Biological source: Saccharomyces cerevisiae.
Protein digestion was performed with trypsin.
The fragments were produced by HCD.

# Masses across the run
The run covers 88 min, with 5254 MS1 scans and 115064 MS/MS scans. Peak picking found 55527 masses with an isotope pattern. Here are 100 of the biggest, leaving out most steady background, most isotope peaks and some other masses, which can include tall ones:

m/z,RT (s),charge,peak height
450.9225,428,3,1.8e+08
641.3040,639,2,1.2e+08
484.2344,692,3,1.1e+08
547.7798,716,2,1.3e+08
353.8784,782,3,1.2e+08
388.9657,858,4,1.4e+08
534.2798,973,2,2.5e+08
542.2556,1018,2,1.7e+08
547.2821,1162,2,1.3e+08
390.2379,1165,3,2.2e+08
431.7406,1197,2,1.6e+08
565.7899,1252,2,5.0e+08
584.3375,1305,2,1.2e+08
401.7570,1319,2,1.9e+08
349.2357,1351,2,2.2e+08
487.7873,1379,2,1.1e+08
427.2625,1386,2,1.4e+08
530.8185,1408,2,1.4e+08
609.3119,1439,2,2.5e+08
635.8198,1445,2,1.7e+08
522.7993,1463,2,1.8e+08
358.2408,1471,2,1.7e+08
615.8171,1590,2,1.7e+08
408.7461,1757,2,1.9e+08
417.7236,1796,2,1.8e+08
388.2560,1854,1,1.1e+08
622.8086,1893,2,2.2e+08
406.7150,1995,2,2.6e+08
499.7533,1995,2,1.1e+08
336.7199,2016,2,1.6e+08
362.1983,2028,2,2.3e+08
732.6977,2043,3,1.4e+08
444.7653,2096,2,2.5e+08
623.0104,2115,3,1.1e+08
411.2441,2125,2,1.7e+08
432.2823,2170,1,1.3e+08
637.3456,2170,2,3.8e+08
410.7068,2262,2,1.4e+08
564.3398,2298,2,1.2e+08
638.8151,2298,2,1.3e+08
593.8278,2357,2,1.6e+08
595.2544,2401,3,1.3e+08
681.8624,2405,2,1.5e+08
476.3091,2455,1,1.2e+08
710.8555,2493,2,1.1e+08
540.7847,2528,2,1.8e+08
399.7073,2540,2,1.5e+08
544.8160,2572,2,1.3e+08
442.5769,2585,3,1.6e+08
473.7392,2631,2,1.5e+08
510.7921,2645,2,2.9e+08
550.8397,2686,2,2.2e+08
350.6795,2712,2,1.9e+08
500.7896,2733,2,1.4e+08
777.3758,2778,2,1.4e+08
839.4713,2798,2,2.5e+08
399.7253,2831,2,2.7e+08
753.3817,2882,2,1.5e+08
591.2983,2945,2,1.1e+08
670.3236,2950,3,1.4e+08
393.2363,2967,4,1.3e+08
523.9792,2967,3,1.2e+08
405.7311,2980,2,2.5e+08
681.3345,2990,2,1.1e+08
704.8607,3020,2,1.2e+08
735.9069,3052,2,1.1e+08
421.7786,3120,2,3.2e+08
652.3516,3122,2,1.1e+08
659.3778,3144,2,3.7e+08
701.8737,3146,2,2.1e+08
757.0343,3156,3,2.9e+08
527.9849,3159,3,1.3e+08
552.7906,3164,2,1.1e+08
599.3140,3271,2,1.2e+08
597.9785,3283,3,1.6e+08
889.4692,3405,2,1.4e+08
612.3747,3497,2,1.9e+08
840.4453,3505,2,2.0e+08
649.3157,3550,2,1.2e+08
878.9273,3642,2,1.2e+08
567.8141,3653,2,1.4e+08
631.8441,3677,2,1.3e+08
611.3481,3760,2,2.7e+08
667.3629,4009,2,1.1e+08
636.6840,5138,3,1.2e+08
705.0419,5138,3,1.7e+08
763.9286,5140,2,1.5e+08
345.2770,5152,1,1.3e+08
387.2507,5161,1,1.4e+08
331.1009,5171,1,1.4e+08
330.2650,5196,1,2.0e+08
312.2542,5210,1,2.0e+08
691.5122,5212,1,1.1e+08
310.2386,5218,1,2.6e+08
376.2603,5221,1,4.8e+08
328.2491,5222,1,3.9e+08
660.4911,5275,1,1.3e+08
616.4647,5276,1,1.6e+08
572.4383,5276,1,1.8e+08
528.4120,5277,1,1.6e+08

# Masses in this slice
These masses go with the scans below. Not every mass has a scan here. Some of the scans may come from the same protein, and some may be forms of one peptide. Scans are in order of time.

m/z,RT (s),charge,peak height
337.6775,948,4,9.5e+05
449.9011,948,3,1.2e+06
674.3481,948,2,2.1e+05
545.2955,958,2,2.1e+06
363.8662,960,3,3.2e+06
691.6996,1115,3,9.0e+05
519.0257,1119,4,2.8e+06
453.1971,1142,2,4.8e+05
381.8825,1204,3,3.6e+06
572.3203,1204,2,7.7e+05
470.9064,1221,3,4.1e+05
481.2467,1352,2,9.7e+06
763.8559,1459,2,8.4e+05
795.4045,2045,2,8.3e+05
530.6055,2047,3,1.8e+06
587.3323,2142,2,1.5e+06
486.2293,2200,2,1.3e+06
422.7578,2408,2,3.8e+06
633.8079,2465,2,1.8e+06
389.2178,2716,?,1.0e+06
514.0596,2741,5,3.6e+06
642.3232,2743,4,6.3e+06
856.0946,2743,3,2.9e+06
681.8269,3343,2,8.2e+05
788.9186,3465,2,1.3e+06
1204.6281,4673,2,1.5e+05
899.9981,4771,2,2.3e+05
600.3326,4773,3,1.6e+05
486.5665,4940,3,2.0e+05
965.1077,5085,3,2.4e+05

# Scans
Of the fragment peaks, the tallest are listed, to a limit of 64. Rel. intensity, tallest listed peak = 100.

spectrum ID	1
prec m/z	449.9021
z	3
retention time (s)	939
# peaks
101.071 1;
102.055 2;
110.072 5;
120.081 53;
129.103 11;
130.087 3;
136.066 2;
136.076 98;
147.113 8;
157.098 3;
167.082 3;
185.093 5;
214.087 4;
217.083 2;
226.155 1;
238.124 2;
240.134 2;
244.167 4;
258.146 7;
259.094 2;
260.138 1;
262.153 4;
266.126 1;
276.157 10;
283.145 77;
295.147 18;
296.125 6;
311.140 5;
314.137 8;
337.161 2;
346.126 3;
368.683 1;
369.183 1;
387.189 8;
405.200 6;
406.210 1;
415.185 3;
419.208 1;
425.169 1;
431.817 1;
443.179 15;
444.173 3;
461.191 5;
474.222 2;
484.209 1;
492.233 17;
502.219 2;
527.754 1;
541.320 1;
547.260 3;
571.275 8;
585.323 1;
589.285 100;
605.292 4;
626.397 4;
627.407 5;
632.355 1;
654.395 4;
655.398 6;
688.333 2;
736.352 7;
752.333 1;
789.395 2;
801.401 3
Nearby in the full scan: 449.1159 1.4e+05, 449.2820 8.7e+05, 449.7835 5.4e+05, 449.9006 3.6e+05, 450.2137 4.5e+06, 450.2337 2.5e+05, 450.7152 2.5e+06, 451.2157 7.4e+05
Proposed peptide: FRDQIEHQFK
Confidence in the match: 90%
Annotation:
101.071 → immonium Q
102.055 → immonium E
110.072 → immonium H
120.081 → immonium F
129.103 → y_1-H2O
130.087 → y_1-NH3
147.113 → y_1
419.208 → b_3
527.754 → b_8++
547.260 → b_4
688.333 → y_5
789.395 → b_6
Probable co-eluting peptide: YFPSEEK (2+, m/z 450.21): y_2 276.157, b_2 311.140, y_3 405.200, y_4 492.233, y_5 589.285, y_6 736.352

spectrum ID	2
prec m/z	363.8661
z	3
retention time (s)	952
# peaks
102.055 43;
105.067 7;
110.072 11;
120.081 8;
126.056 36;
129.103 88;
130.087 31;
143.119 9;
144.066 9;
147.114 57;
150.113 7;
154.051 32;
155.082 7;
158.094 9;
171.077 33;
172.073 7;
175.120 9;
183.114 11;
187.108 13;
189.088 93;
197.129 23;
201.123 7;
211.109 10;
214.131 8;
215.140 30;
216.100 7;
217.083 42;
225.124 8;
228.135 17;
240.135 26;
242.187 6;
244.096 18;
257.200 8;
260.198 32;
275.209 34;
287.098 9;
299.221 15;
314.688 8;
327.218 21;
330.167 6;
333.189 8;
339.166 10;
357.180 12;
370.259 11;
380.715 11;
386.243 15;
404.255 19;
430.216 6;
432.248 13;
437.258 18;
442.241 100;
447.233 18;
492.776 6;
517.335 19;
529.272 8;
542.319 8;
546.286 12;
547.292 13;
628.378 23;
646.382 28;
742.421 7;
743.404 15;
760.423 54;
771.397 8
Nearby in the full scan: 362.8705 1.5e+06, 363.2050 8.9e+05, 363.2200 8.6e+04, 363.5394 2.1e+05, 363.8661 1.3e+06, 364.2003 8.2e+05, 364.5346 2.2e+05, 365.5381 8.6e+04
Proposed peptide: SELNELEKK
Confidence in the match: 99%
Annotation:
102.055 → immonium E
129.103 → y_1-H2O
130.087 → y_1-NH3
147.114 → y_1
189.088 → a_2
217.083 → b_2
257.200 → y_2-H2O
275.209 → y_2
314.688 → y_5-H2O++
330.167 → b_3
339.166 → int. ELN-H2O
357.180 → int. ELN
380.715 → y_6++
386.243 → y_3-H2O
404.255 → y_3
437.258 → y_7++
492.776 → y_8-H2O++
517.335 → y_4
646.382 → y_5
743.404 → y_6-NH3
760.423 → y_6

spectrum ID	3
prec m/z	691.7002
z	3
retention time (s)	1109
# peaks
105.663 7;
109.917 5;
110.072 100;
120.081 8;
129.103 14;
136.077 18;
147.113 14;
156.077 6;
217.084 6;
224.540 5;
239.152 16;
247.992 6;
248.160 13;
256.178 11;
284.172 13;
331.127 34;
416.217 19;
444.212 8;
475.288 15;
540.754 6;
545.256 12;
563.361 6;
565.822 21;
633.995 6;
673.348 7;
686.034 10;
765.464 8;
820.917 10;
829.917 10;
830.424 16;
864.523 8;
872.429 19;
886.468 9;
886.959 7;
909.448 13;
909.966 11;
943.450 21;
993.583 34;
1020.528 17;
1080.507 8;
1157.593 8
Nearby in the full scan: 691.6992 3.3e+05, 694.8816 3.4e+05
Proposed peptide: VRPPITTVEHAGDESSLHK
Confidence in the match: 90%
Annotation:
110.072 → immonium H
129.103 → y_1-H2O
147.113 → y_1
217.084 → int. ES
239.152 → b_2-NH3
256.178 → b_2
284.172 → y_2
540.754 → y_10++
563.361 → b_5
565.822 → b_10++
765.464 → b_7
829.917 → b_16-H2O++
830.424 → b_16-H2O++ isotope
864.523 → b_8
886.468 → b_17-H2O++
886.959 → b_17-NH3++
909.448 → y_17++
943.450 → y_9
993.583 → b_9
1080.507 → y_10

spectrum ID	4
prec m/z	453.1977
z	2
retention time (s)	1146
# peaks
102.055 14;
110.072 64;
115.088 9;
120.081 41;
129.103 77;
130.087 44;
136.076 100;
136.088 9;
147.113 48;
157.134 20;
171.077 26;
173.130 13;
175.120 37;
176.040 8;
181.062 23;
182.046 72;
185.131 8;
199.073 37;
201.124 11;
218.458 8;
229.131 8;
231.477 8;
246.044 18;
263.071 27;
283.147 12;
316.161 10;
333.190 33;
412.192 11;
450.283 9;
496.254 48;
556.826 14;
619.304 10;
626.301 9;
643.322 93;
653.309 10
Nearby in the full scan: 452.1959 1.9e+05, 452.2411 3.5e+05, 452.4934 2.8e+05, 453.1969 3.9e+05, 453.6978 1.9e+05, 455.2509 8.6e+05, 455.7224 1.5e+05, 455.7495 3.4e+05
Proposed peptide: DM[+15.9949]FYSAR
Confidence in the match: 99%
Annotation:
120.081 → immonium F
136.076 → immonium Y
175.120 → y_1
199.073 → b_2-CH4SO
229.131 → y_2-NH3
263.071 → b_2
316.161 → y_3-NH3
333.190 → y_3
496.254 → y_4
626.301 → y_5-NH3
643.322 → y_5

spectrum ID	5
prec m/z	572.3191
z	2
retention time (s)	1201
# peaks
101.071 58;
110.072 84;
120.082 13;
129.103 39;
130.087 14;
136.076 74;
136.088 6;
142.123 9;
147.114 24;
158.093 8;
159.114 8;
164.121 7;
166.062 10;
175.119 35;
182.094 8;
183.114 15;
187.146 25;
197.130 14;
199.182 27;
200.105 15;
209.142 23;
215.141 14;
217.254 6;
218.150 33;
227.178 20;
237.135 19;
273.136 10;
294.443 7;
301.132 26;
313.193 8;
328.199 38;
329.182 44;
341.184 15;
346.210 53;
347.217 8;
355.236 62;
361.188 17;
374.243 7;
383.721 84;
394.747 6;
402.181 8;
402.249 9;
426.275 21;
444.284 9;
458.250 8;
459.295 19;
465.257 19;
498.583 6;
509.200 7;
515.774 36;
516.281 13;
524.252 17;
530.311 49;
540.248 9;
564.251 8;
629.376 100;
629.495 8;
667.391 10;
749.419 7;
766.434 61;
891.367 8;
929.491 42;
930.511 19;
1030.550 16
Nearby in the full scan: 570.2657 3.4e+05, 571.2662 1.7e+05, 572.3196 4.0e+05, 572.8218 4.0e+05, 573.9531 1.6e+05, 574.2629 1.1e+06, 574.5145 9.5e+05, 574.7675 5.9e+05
Proposed peptide: ITYHVQNLR
Confidence in the match: 99%
Annotation:
101.071 → immonium Q
110.072 → immonium H
136.076 → immonium Y
158.093 → y_1-NH3
175.119 → y_1
187.146 → a_2
197.130 → b_2-H2O
209.142 → int. HV-CO
215.141 → b_2
237.135 → int. HV
273.136 → int. YH-CO
301.132 → int. YH
383.721 → y_6++
402.181 → int. TYH
402.249 → y_3
465.257 → y_7++
515.774 → y_8++
530.311 → y_4
629.376 → y_5
749.419 → y_6-NH3
766.434 → y_6
929.491 → y_7
1030.550 → y_8

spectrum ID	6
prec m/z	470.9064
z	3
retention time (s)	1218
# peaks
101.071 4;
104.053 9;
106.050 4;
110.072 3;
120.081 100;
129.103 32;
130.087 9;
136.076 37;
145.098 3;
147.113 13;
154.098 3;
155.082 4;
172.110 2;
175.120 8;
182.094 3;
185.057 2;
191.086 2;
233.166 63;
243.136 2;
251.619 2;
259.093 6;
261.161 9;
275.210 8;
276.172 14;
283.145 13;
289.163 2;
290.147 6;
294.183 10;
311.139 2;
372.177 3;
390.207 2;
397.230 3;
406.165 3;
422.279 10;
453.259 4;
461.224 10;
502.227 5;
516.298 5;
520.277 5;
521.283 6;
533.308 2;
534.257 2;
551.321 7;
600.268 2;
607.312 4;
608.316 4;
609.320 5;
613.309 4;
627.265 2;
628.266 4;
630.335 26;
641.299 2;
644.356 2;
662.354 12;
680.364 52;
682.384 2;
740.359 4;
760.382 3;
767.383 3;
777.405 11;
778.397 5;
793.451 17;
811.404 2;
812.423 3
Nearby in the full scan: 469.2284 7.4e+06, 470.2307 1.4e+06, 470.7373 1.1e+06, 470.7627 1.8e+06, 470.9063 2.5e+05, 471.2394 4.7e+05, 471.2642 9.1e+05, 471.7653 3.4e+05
Proposed peptide: unidentified

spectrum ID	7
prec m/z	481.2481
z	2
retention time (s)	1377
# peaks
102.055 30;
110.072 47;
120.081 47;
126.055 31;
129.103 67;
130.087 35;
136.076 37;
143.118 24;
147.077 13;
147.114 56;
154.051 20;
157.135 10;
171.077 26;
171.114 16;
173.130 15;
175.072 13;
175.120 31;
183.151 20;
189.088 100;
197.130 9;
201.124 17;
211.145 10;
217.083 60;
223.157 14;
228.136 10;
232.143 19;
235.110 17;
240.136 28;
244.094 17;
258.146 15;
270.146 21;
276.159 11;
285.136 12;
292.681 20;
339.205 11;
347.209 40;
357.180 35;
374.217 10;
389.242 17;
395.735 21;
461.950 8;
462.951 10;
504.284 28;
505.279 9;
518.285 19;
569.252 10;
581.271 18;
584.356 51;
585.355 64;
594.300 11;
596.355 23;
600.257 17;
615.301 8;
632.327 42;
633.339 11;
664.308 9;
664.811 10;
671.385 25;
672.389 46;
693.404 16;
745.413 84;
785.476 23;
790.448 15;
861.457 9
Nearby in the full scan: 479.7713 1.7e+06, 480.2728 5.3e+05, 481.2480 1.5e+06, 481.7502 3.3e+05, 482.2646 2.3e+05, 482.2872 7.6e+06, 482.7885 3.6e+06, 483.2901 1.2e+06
Relative to scan 2, the neutral mass is about 128.09 Da lighter. Recurring here: scan 2's b_2 and y_1. Moved by the same mass: that scan's y_3 to 276.159 (y_2 here), y_4 to 389.242 (y_3 here), y_5 to 518.285 (y_4 here), y_6 to 632.327 (y_5 here).
Proposed peptide: SELNELEK
Confidence in the match: 99%
Annotation:
102.055 → immonium E
129.103 → y_1-H2O
130.087 → y_1-NH3
147.114 → y_1
189.088 → a_2
217.083 → b_2
258.146 → y_2-H2O
276.159 → y_2
357.180 → int. ELN
389.242 → y_3
518.285 → y_4
615.301 → y_5-NH3
632.327 → y_5
745.413 → y_6

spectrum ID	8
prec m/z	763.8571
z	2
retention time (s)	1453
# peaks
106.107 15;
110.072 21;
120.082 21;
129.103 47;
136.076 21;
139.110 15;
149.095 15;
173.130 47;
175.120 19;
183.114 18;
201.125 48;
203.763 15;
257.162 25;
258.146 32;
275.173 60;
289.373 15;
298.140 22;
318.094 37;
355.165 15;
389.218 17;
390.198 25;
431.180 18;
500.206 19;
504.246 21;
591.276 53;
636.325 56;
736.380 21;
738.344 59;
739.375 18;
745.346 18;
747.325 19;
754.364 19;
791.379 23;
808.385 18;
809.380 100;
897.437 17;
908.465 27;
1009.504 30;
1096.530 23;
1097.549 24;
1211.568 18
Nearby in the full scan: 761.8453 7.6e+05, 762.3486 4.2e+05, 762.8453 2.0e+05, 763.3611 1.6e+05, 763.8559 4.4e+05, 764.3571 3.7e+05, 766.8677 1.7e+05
Proposed peptide: LSDDSTVAFSNN[+0.9840]QK
Confidence in the match: 85%
Alternative assignments: LSDDSTVAFSN[+0.9840]NQK (10%)
The site of the modification is ambiguous.
Annotation, taking the likeliest candidate:
120.082 → immonium F
129.103 → y_1-H2O
173.130 → a_2
183.114 → b_2-H2O
201.125 → b_2
257.162 → y_2-H2O
258.146 → y_2-NH3
275.173 → y_2
298.140 → b_3-H2O
318.094 → int. SDD
390.198 → y_3
431.180 → b_4
500.206 → b_5-H2O
504.246 → y_4
591.276 → y_5
738.344 → y_6
791.379 → y_7-H2O
809.380 → y_7
908.465 → y_8
1009.504 → y_9
1096.530 → y_10
1211.568 → y_11

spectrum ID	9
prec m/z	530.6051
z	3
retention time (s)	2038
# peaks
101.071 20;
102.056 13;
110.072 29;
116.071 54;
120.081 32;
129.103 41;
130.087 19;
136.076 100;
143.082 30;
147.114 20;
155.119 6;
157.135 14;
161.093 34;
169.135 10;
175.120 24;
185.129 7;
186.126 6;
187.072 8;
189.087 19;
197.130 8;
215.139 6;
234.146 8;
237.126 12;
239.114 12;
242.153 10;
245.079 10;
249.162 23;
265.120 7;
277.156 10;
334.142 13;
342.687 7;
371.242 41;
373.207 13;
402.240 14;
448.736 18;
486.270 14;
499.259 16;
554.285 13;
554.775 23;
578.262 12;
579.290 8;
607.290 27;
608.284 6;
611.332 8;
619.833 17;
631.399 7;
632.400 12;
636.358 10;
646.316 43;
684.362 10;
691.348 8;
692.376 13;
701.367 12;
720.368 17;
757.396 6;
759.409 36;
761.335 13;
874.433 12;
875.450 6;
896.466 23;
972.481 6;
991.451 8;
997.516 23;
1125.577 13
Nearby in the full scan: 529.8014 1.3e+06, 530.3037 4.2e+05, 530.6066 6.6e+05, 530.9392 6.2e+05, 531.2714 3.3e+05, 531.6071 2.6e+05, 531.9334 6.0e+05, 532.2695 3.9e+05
Proposed peptide: STYLQTHIDEINR
Confidence in the match: 99%
Annotation:
101.071 → immonium Q
102.056 → immonium E
110.072 → immonium H
136.076 → immonium Y
161.093 → a_2
175.120 → y_1
189.087 → b_2
237.126 → int. TY-CO
239.114 → int. TH
242.153 → int. LQ
245.079 → int. DE
249.162 → int. YL-CO
265.120 → int. TY
277.156 → int. YL
334.142 → b_3-H2O
448.736 → y_7++
499.259 → y_8++
554.285 → y_9-H2O++
554.775 → y_9-NH3++
619.833 → y_10++
646.316 → y_5
701.367 → y_11++
759.409 → y_6
896.466 → y_7
997.516 → y_8
1125.577 → y_9

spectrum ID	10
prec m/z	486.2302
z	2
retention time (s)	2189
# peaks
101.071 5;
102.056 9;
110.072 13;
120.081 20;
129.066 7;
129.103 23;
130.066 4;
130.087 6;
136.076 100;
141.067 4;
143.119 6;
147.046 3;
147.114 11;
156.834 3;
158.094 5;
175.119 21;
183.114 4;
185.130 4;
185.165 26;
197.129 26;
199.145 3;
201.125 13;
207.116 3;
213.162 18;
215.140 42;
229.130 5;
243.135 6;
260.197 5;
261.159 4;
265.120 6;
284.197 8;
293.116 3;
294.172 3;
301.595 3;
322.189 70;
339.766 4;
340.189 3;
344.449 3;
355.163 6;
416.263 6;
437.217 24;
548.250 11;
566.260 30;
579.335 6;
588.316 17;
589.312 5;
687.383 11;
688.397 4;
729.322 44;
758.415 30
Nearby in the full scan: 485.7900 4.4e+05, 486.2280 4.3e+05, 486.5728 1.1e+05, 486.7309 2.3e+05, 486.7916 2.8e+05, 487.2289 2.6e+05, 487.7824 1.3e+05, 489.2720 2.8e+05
Proposed peptide: ELYEDFR
Confidence in the match: 85%
Annotation:
102.056 → a_1
120.081 → immonium F
136.076 → immonium Y
158.094 → y_1-NH3
175.119 → y_1
215.140 → a_2
243.135 → b_2
265.120 → int. YE-CO
293.116 → int. YE
322.189 → y_2
437.217 → y_3
548.250 → y_4-H2O
566.260 → y_4
729.322 → y_5

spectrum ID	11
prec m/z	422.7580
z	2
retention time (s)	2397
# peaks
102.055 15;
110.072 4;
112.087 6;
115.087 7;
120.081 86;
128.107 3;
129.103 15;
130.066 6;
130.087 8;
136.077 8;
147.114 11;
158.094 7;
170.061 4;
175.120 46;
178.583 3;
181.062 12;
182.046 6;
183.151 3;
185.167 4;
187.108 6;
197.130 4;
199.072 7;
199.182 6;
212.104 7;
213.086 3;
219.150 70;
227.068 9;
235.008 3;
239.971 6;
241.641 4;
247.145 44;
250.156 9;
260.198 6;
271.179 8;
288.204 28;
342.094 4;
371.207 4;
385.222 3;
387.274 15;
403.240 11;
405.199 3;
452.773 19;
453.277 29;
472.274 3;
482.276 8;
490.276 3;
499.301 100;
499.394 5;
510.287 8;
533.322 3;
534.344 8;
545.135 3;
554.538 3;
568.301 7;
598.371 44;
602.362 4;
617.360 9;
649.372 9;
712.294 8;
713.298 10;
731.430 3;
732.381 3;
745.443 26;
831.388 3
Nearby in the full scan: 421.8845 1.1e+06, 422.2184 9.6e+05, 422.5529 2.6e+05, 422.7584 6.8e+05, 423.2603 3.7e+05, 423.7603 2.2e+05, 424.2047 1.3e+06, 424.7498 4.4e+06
Proposed peptide: VFVPNLR
Confidence in the match: 98%
Annotation:
112.087 → immonium R-NH3
120.081 → immonium F
158.094 → y_1-NH3
175.120 → y_1
197.130 → int. VP
212.104 → int. PN
219.150 → a_2
241.641 → y_4-NH3++
247.145 → b_2
250.156 → y_4++
271.179 → y_2-NH3
288.204 → y_2
385.222 → y_3-NH3
482.276 → y_4-NH3
499.301 → y_4
598.371 → y_5
745.443 → y_6

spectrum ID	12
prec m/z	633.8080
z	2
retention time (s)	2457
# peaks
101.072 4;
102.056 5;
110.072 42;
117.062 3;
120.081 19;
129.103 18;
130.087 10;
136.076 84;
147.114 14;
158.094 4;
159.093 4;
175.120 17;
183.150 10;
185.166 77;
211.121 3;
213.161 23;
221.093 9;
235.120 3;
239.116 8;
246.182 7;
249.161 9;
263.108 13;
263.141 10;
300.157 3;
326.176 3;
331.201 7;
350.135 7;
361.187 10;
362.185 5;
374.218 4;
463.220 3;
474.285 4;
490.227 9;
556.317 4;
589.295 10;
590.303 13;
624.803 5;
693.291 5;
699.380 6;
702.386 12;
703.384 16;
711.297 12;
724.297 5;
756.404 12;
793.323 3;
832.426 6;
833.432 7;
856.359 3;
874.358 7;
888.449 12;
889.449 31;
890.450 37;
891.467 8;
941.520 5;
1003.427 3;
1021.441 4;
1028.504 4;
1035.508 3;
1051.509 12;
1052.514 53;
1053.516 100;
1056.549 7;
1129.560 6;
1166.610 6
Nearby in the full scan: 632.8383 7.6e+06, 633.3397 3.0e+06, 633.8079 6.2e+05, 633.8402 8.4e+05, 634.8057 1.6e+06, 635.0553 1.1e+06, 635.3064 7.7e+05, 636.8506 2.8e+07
Proposed peptide: HTDELDYFVK
Confidence in the match: 99%
Annotation:
102.056 → immonium E
110.072 → immonium H
120.081 → immonium F
129.103 → y_1-H2O
130.087 → y_1-NH3
136.076 → immonium Y
147.114 → y_1
211.121 → a_2
239.116 → b_2
246.182 → y_2
556.317 → y_4
624.803 → precursor-H2O++
693.291 → b_6-H2O
711.297 → b_6
856.359 → b_7-H2O
874.358 → b_7
1003.427 → b_8-H2O
1021.441 → b_8
1028.504 → y_8
1129.560 → y_9
Probable co-eluting peptide: VIYGELVEGER (2+, m/z 632.34): y_1 175.120, b_2 213.161, y_3 361.187, y_4 490.227, y_5 589.295, y_6 702.386, y_8 888.449, y_9 1051.509

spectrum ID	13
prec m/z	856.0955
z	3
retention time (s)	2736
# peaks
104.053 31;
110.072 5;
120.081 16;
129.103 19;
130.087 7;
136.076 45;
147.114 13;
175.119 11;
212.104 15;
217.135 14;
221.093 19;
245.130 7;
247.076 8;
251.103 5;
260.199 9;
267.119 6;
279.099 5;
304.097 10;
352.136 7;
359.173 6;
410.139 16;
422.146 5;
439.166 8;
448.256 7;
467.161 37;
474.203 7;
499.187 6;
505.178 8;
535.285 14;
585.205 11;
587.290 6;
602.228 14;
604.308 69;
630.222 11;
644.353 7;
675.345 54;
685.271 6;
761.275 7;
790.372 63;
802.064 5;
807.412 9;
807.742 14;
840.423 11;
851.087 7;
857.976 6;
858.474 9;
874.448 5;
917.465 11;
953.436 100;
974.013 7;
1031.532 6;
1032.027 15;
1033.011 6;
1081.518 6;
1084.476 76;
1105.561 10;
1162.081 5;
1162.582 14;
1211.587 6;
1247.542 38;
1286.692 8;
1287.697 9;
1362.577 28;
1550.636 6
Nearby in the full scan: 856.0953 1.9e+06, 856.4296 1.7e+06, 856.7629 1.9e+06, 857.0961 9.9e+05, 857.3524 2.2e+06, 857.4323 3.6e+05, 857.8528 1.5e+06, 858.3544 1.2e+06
Proposed peptide: FPNFDLSDESKPLHVHAENELK
Confidence in the match: 90%
Annotation:
110.072 → immonium H
120.081 → immonium F
129.103 → y_1-H2O
130.087 → y_1-NH3
147.114 → y_1
217.135 → a_2
245.130 → b_2
260.199 → y_2
359.173 → b_3
840.423 → y_7
1286.692 → y_11
1287.697 → y_11 isotope

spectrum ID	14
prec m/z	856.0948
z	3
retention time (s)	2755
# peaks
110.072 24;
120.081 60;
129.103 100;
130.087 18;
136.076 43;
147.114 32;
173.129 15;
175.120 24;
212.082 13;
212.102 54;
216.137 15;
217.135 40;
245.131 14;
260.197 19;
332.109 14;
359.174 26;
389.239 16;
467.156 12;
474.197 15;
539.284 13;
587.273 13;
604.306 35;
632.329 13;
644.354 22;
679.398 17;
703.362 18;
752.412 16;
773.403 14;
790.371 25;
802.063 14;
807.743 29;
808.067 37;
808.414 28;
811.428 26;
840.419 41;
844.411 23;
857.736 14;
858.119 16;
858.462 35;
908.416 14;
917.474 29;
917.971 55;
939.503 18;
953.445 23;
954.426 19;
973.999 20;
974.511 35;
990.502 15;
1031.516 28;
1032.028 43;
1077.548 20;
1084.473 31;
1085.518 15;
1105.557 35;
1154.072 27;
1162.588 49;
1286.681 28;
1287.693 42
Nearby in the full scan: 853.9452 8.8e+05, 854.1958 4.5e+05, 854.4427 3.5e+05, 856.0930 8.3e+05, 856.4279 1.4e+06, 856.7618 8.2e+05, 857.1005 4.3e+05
The same precursor as scan 13 and at about the same time. Shared peaks include scan 13's b_2, b_3, y_1, y_2, y_7 and y_11.
Proposed peptide: FPNFDLSDESKPLHVHAENELK
Confidence in the match: 90%
Annotation:
110.072 → immonium H
120.081 → immonium F
129.103 → y_1-H2O
130.087 → y_1-NH3
147.114 → y_1
217.135 → a_2
245.131 → b_2
260.197 → y_2
332.109 → int. SDE
359.174 → b_3
389.239 → y_3
474.197 → int. PNFD
632.329 → y_5
703.362 → y_6
840.419 → y_7
939.503 → y_8
1286.681 → y_11
1287.693 → y_11 isotope

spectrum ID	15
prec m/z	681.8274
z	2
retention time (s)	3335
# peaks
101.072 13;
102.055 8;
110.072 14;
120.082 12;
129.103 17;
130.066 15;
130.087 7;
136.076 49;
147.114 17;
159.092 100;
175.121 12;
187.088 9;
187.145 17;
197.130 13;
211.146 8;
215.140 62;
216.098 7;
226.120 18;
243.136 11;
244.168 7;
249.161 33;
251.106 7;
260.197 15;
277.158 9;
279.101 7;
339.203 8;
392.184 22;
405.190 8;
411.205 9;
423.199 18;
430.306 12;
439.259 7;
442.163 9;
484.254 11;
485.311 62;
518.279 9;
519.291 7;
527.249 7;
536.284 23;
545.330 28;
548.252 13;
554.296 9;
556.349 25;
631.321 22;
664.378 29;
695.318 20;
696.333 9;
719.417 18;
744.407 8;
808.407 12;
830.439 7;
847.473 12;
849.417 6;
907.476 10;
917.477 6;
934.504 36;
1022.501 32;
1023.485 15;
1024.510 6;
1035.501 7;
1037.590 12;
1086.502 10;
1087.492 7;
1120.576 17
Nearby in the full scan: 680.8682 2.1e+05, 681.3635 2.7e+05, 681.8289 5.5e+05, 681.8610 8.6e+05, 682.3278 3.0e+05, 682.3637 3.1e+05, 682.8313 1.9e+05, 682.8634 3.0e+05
Proposed peptide: IYDYIFPM[+15.9949]ER
Confidence in the match: 99%
Annotation:
102.055 → immonium E
120.082 → immonium F
136.076 → immonium Y
175.121 → y_1
249.161 → a_2
277.158 → b_2
392.184 → b_3
484.254 → y_4-CH4SO
548.252 → y_4
631.321 → y_5-CH4SO
695.318 → y_5
744.407 → y_6-CH4SO
808.407 → y_6
907.476 → y_7-CH4SO
1022.501 → y_8-CH4SO
1086.502 → y_8

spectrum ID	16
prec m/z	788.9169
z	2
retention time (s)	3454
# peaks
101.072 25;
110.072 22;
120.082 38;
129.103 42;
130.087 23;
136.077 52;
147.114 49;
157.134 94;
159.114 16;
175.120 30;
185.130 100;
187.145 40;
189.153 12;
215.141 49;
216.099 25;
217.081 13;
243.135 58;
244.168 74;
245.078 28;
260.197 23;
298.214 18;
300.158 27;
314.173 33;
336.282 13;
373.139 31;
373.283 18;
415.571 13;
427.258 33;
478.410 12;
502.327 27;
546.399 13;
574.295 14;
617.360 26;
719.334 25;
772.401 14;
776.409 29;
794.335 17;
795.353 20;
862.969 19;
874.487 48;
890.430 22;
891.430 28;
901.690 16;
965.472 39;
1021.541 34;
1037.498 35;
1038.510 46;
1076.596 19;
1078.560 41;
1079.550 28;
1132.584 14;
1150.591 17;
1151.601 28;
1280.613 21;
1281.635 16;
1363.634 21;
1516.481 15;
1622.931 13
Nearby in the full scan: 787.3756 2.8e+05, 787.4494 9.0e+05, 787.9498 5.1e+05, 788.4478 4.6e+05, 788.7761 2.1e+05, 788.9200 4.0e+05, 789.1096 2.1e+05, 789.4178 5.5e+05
Proposed peptide: IAIELFNTTTNDPK
Confidence in the match: 99%
Annotation:
120.082 → immonium F
129.103 → y_1-H2O
130.087 → y_1-NH3
147.114 → y_1
157.134 → a_2
185.130 → b_2
244.168 → y_2
298.214 → b_3
314.173 → int. AIE
427.258 → b_4
890.430 → y_8
1037.498 → y_9
1150.591 → y_10

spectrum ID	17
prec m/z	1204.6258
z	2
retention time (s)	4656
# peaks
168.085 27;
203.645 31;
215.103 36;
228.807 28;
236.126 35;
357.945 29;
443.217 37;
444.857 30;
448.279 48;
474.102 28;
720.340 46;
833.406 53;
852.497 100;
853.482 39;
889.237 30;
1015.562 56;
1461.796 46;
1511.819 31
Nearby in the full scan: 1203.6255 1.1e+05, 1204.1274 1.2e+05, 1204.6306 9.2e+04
Proposed peptide: DVLDYNLLAM[+15.9949]NIYPGHITLSK via the M+2 peak
Confidence in the match: 55%
Alternative assignments: DVLDYNLLAM[+15.9949]N[+0.9840]IYPGHITLSK via the M+1 peak (30%)
Deamidation and a 13C precursor both add about 1 Da.
Annotation, taking the likeliest candidate:
215.103 → b_2
443.217 → b_4
448.279 → y_4
833.406 → b_7
852.497 → y_8
1015.562 → y_9

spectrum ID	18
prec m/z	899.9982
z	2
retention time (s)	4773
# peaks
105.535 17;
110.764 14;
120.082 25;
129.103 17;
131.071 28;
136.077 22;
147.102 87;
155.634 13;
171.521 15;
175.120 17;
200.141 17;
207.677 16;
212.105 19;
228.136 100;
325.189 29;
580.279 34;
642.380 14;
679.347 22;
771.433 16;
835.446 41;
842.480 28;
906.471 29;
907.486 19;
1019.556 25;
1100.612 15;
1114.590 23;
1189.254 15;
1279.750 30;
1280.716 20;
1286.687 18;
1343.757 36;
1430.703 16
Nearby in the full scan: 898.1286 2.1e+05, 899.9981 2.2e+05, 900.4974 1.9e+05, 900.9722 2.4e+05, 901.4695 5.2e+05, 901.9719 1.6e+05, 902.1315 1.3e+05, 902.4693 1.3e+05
Proposed peptide: LNLDPNLLAGVVSQAM[+15.9949]K
Confidence in the match: 90%
Annotation:
129.103 → y_1-H2O
200.141 → a_2
228.136 → b_2
325.189 → int. PNL
580.279 → y_5
679.347 → y_6
835.446 → y_8
842.480 → y_9-CH4SO
906.471 → y_9
1019.556 → y_10
1279.750 → y_13-CH4SO
1343.757 → y_13

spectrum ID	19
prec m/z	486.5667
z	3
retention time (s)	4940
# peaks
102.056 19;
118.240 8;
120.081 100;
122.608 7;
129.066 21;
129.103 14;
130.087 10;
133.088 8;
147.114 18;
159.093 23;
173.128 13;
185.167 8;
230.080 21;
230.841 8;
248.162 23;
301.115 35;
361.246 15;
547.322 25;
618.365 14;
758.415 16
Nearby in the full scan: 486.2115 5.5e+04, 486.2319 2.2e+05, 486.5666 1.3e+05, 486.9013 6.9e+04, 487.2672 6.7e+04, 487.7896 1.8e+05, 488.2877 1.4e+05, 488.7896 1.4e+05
Proposed peptide: NDAFEDFAWLTK via the M+1 peak
Confidence in the match: 99%
Annotation:
102.056 → immonium E
120.081 → immonium F
129.103 → y_1-H2O
130.087 → y_1-NH3
147.114 → y_1
159.093 → immonium W
230.080 → b_2
248.162 → y_2
301.115 → b_3
361.246 → y_3
547.322 → y_4
618.365 → y_5

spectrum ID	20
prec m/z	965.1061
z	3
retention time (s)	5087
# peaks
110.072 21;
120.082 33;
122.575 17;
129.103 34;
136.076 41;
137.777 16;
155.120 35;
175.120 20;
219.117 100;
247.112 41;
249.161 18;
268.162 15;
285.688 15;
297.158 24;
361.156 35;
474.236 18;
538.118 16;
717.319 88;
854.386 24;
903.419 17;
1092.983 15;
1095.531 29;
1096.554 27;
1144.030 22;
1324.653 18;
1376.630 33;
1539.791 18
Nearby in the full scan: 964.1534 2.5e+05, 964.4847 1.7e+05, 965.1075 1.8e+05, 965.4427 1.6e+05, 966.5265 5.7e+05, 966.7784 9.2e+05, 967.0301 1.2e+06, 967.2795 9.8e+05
Proposed peptide: M[+15.9949]VNLDDTANGQDLLNFFNHPGDWDK via the M+1 peak
Confidence in the match: 50%
Alternative assignments: M[+15.9949]VNLDDTAN[+0.9840]GQDLLNFFNHPGDWDK (5%)
Deamidation and a 13C precursor both add about 1 Da.
Annotation, taking the likeliest candidate:
110.072 → immonium H
120.082 → immonium F
129.103 → y_1-H2O
219.117 → a_2
247.112 → b_2
297.158 → b_3-CH4SO
361.156 → b_3
474.236 → b_4
717.319 → y_6
854.386 → y_7

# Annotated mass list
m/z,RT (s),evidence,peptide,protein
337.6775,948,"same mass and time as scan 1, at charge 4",FRDQIEHQFK,RPM2
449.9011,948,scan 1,FRDQIEHQFK,RPM2
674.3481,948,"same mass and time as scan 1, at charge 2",FRDQIEHQFK,RPM2
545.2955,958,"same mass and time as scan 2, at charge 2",SELNELEKK,MRPL17
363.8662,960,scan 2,SELNELEKK,MRPL17
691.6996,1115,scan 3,VRPPITTVEHAGDESSLHK,TES1
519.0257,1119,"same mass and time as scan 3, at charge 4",VRPPITTVEHAGDESSLHK,TES1
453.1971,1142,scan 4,DM[+15.9949]FYSAR,TES1
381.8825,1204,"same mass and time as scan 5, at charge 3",ITYHVQNLR,TES1
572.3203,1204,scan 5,ITYHVQNLR,TES1
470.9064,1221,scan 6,unlabelled,-
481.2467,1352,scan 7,SELNELEK,MRPL17
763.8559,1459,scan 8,LSDDSTVAFSNN[+0.9840]QK (site uncertain),MRPL17
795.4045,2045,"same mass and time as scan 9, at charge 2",STYLQTHIDEINR,RPM2
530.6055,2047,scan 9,STYLQTHIDEINR,RPM2
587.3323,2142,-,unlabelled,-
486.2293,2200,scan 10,ELYEDFR,RPM2
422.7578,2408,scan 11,VFVPNLR,RPM2
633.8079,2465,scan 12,HTDELDYFVK,TES1
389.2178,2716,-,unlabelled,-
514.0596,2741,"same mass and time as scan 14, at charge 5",FPNFDLSDESKPLHVHAENELK,MRPL17
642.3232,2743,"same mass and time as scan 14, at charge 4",FPNFDLSDESKPLHVHAENELK,MRPL17
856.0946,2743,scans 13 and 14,FPNFDLSDESKPLHVHAENELK,MRPL17
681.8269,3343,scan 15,IYDYIFPM[+15.9949]ER,RPM2
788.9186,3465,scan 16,IAIELFNTTTNDPK,RPM2
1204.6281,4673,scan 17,DVLDYNLLAM[+15.9949]NIYPGHITLSK via the M+2 peak (uncertain),RPM2
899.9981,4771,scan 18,LNLDPNLLAGVVSQAM[+15.9949]K,RPM2
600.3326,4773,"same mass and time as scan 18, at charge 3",LNLDPNLLAGVVSQAM[+15.9949]K,RPM2
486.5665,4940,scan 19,NDAFEDFAWLTK via the M+1 peak,MRPL17
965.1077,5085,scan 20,M[+15.9949]VNLDDTANGQDLLNFFNHPGDWDK via the M+1 peak (only a guess),"RPM2, if the peptide is right"

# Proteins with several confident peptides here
- Scans 1, 9, 10, 11, 15, 16, 17 and 18: 8 peptides of Ribonuclease P protein component, mitochondrial (RPM2, Q02773). These scans cover residues 184-196, 296-309, 322-342, 378-384, 498-507, 699-708, 717-733 and 850-856 of its 1202 residues. Scan 20 may belong here too.
- Scans 2, 7, 8, 13, 14 and 19: 5 peptides of Large ribosomal subunit protein mL46 (MRPL17, P36528). These scans cover residues 39-47, 116-129, 179-200 and 248-259 of its 281 residues.
- Scans 3, 4, 5 and 12: 4 peptides of Peroxisomal acyl-coenzyme A thioester hydrolase 1 (TES1, P41903). These scans cover residues 80-88 and 196-231 of its 349 residues.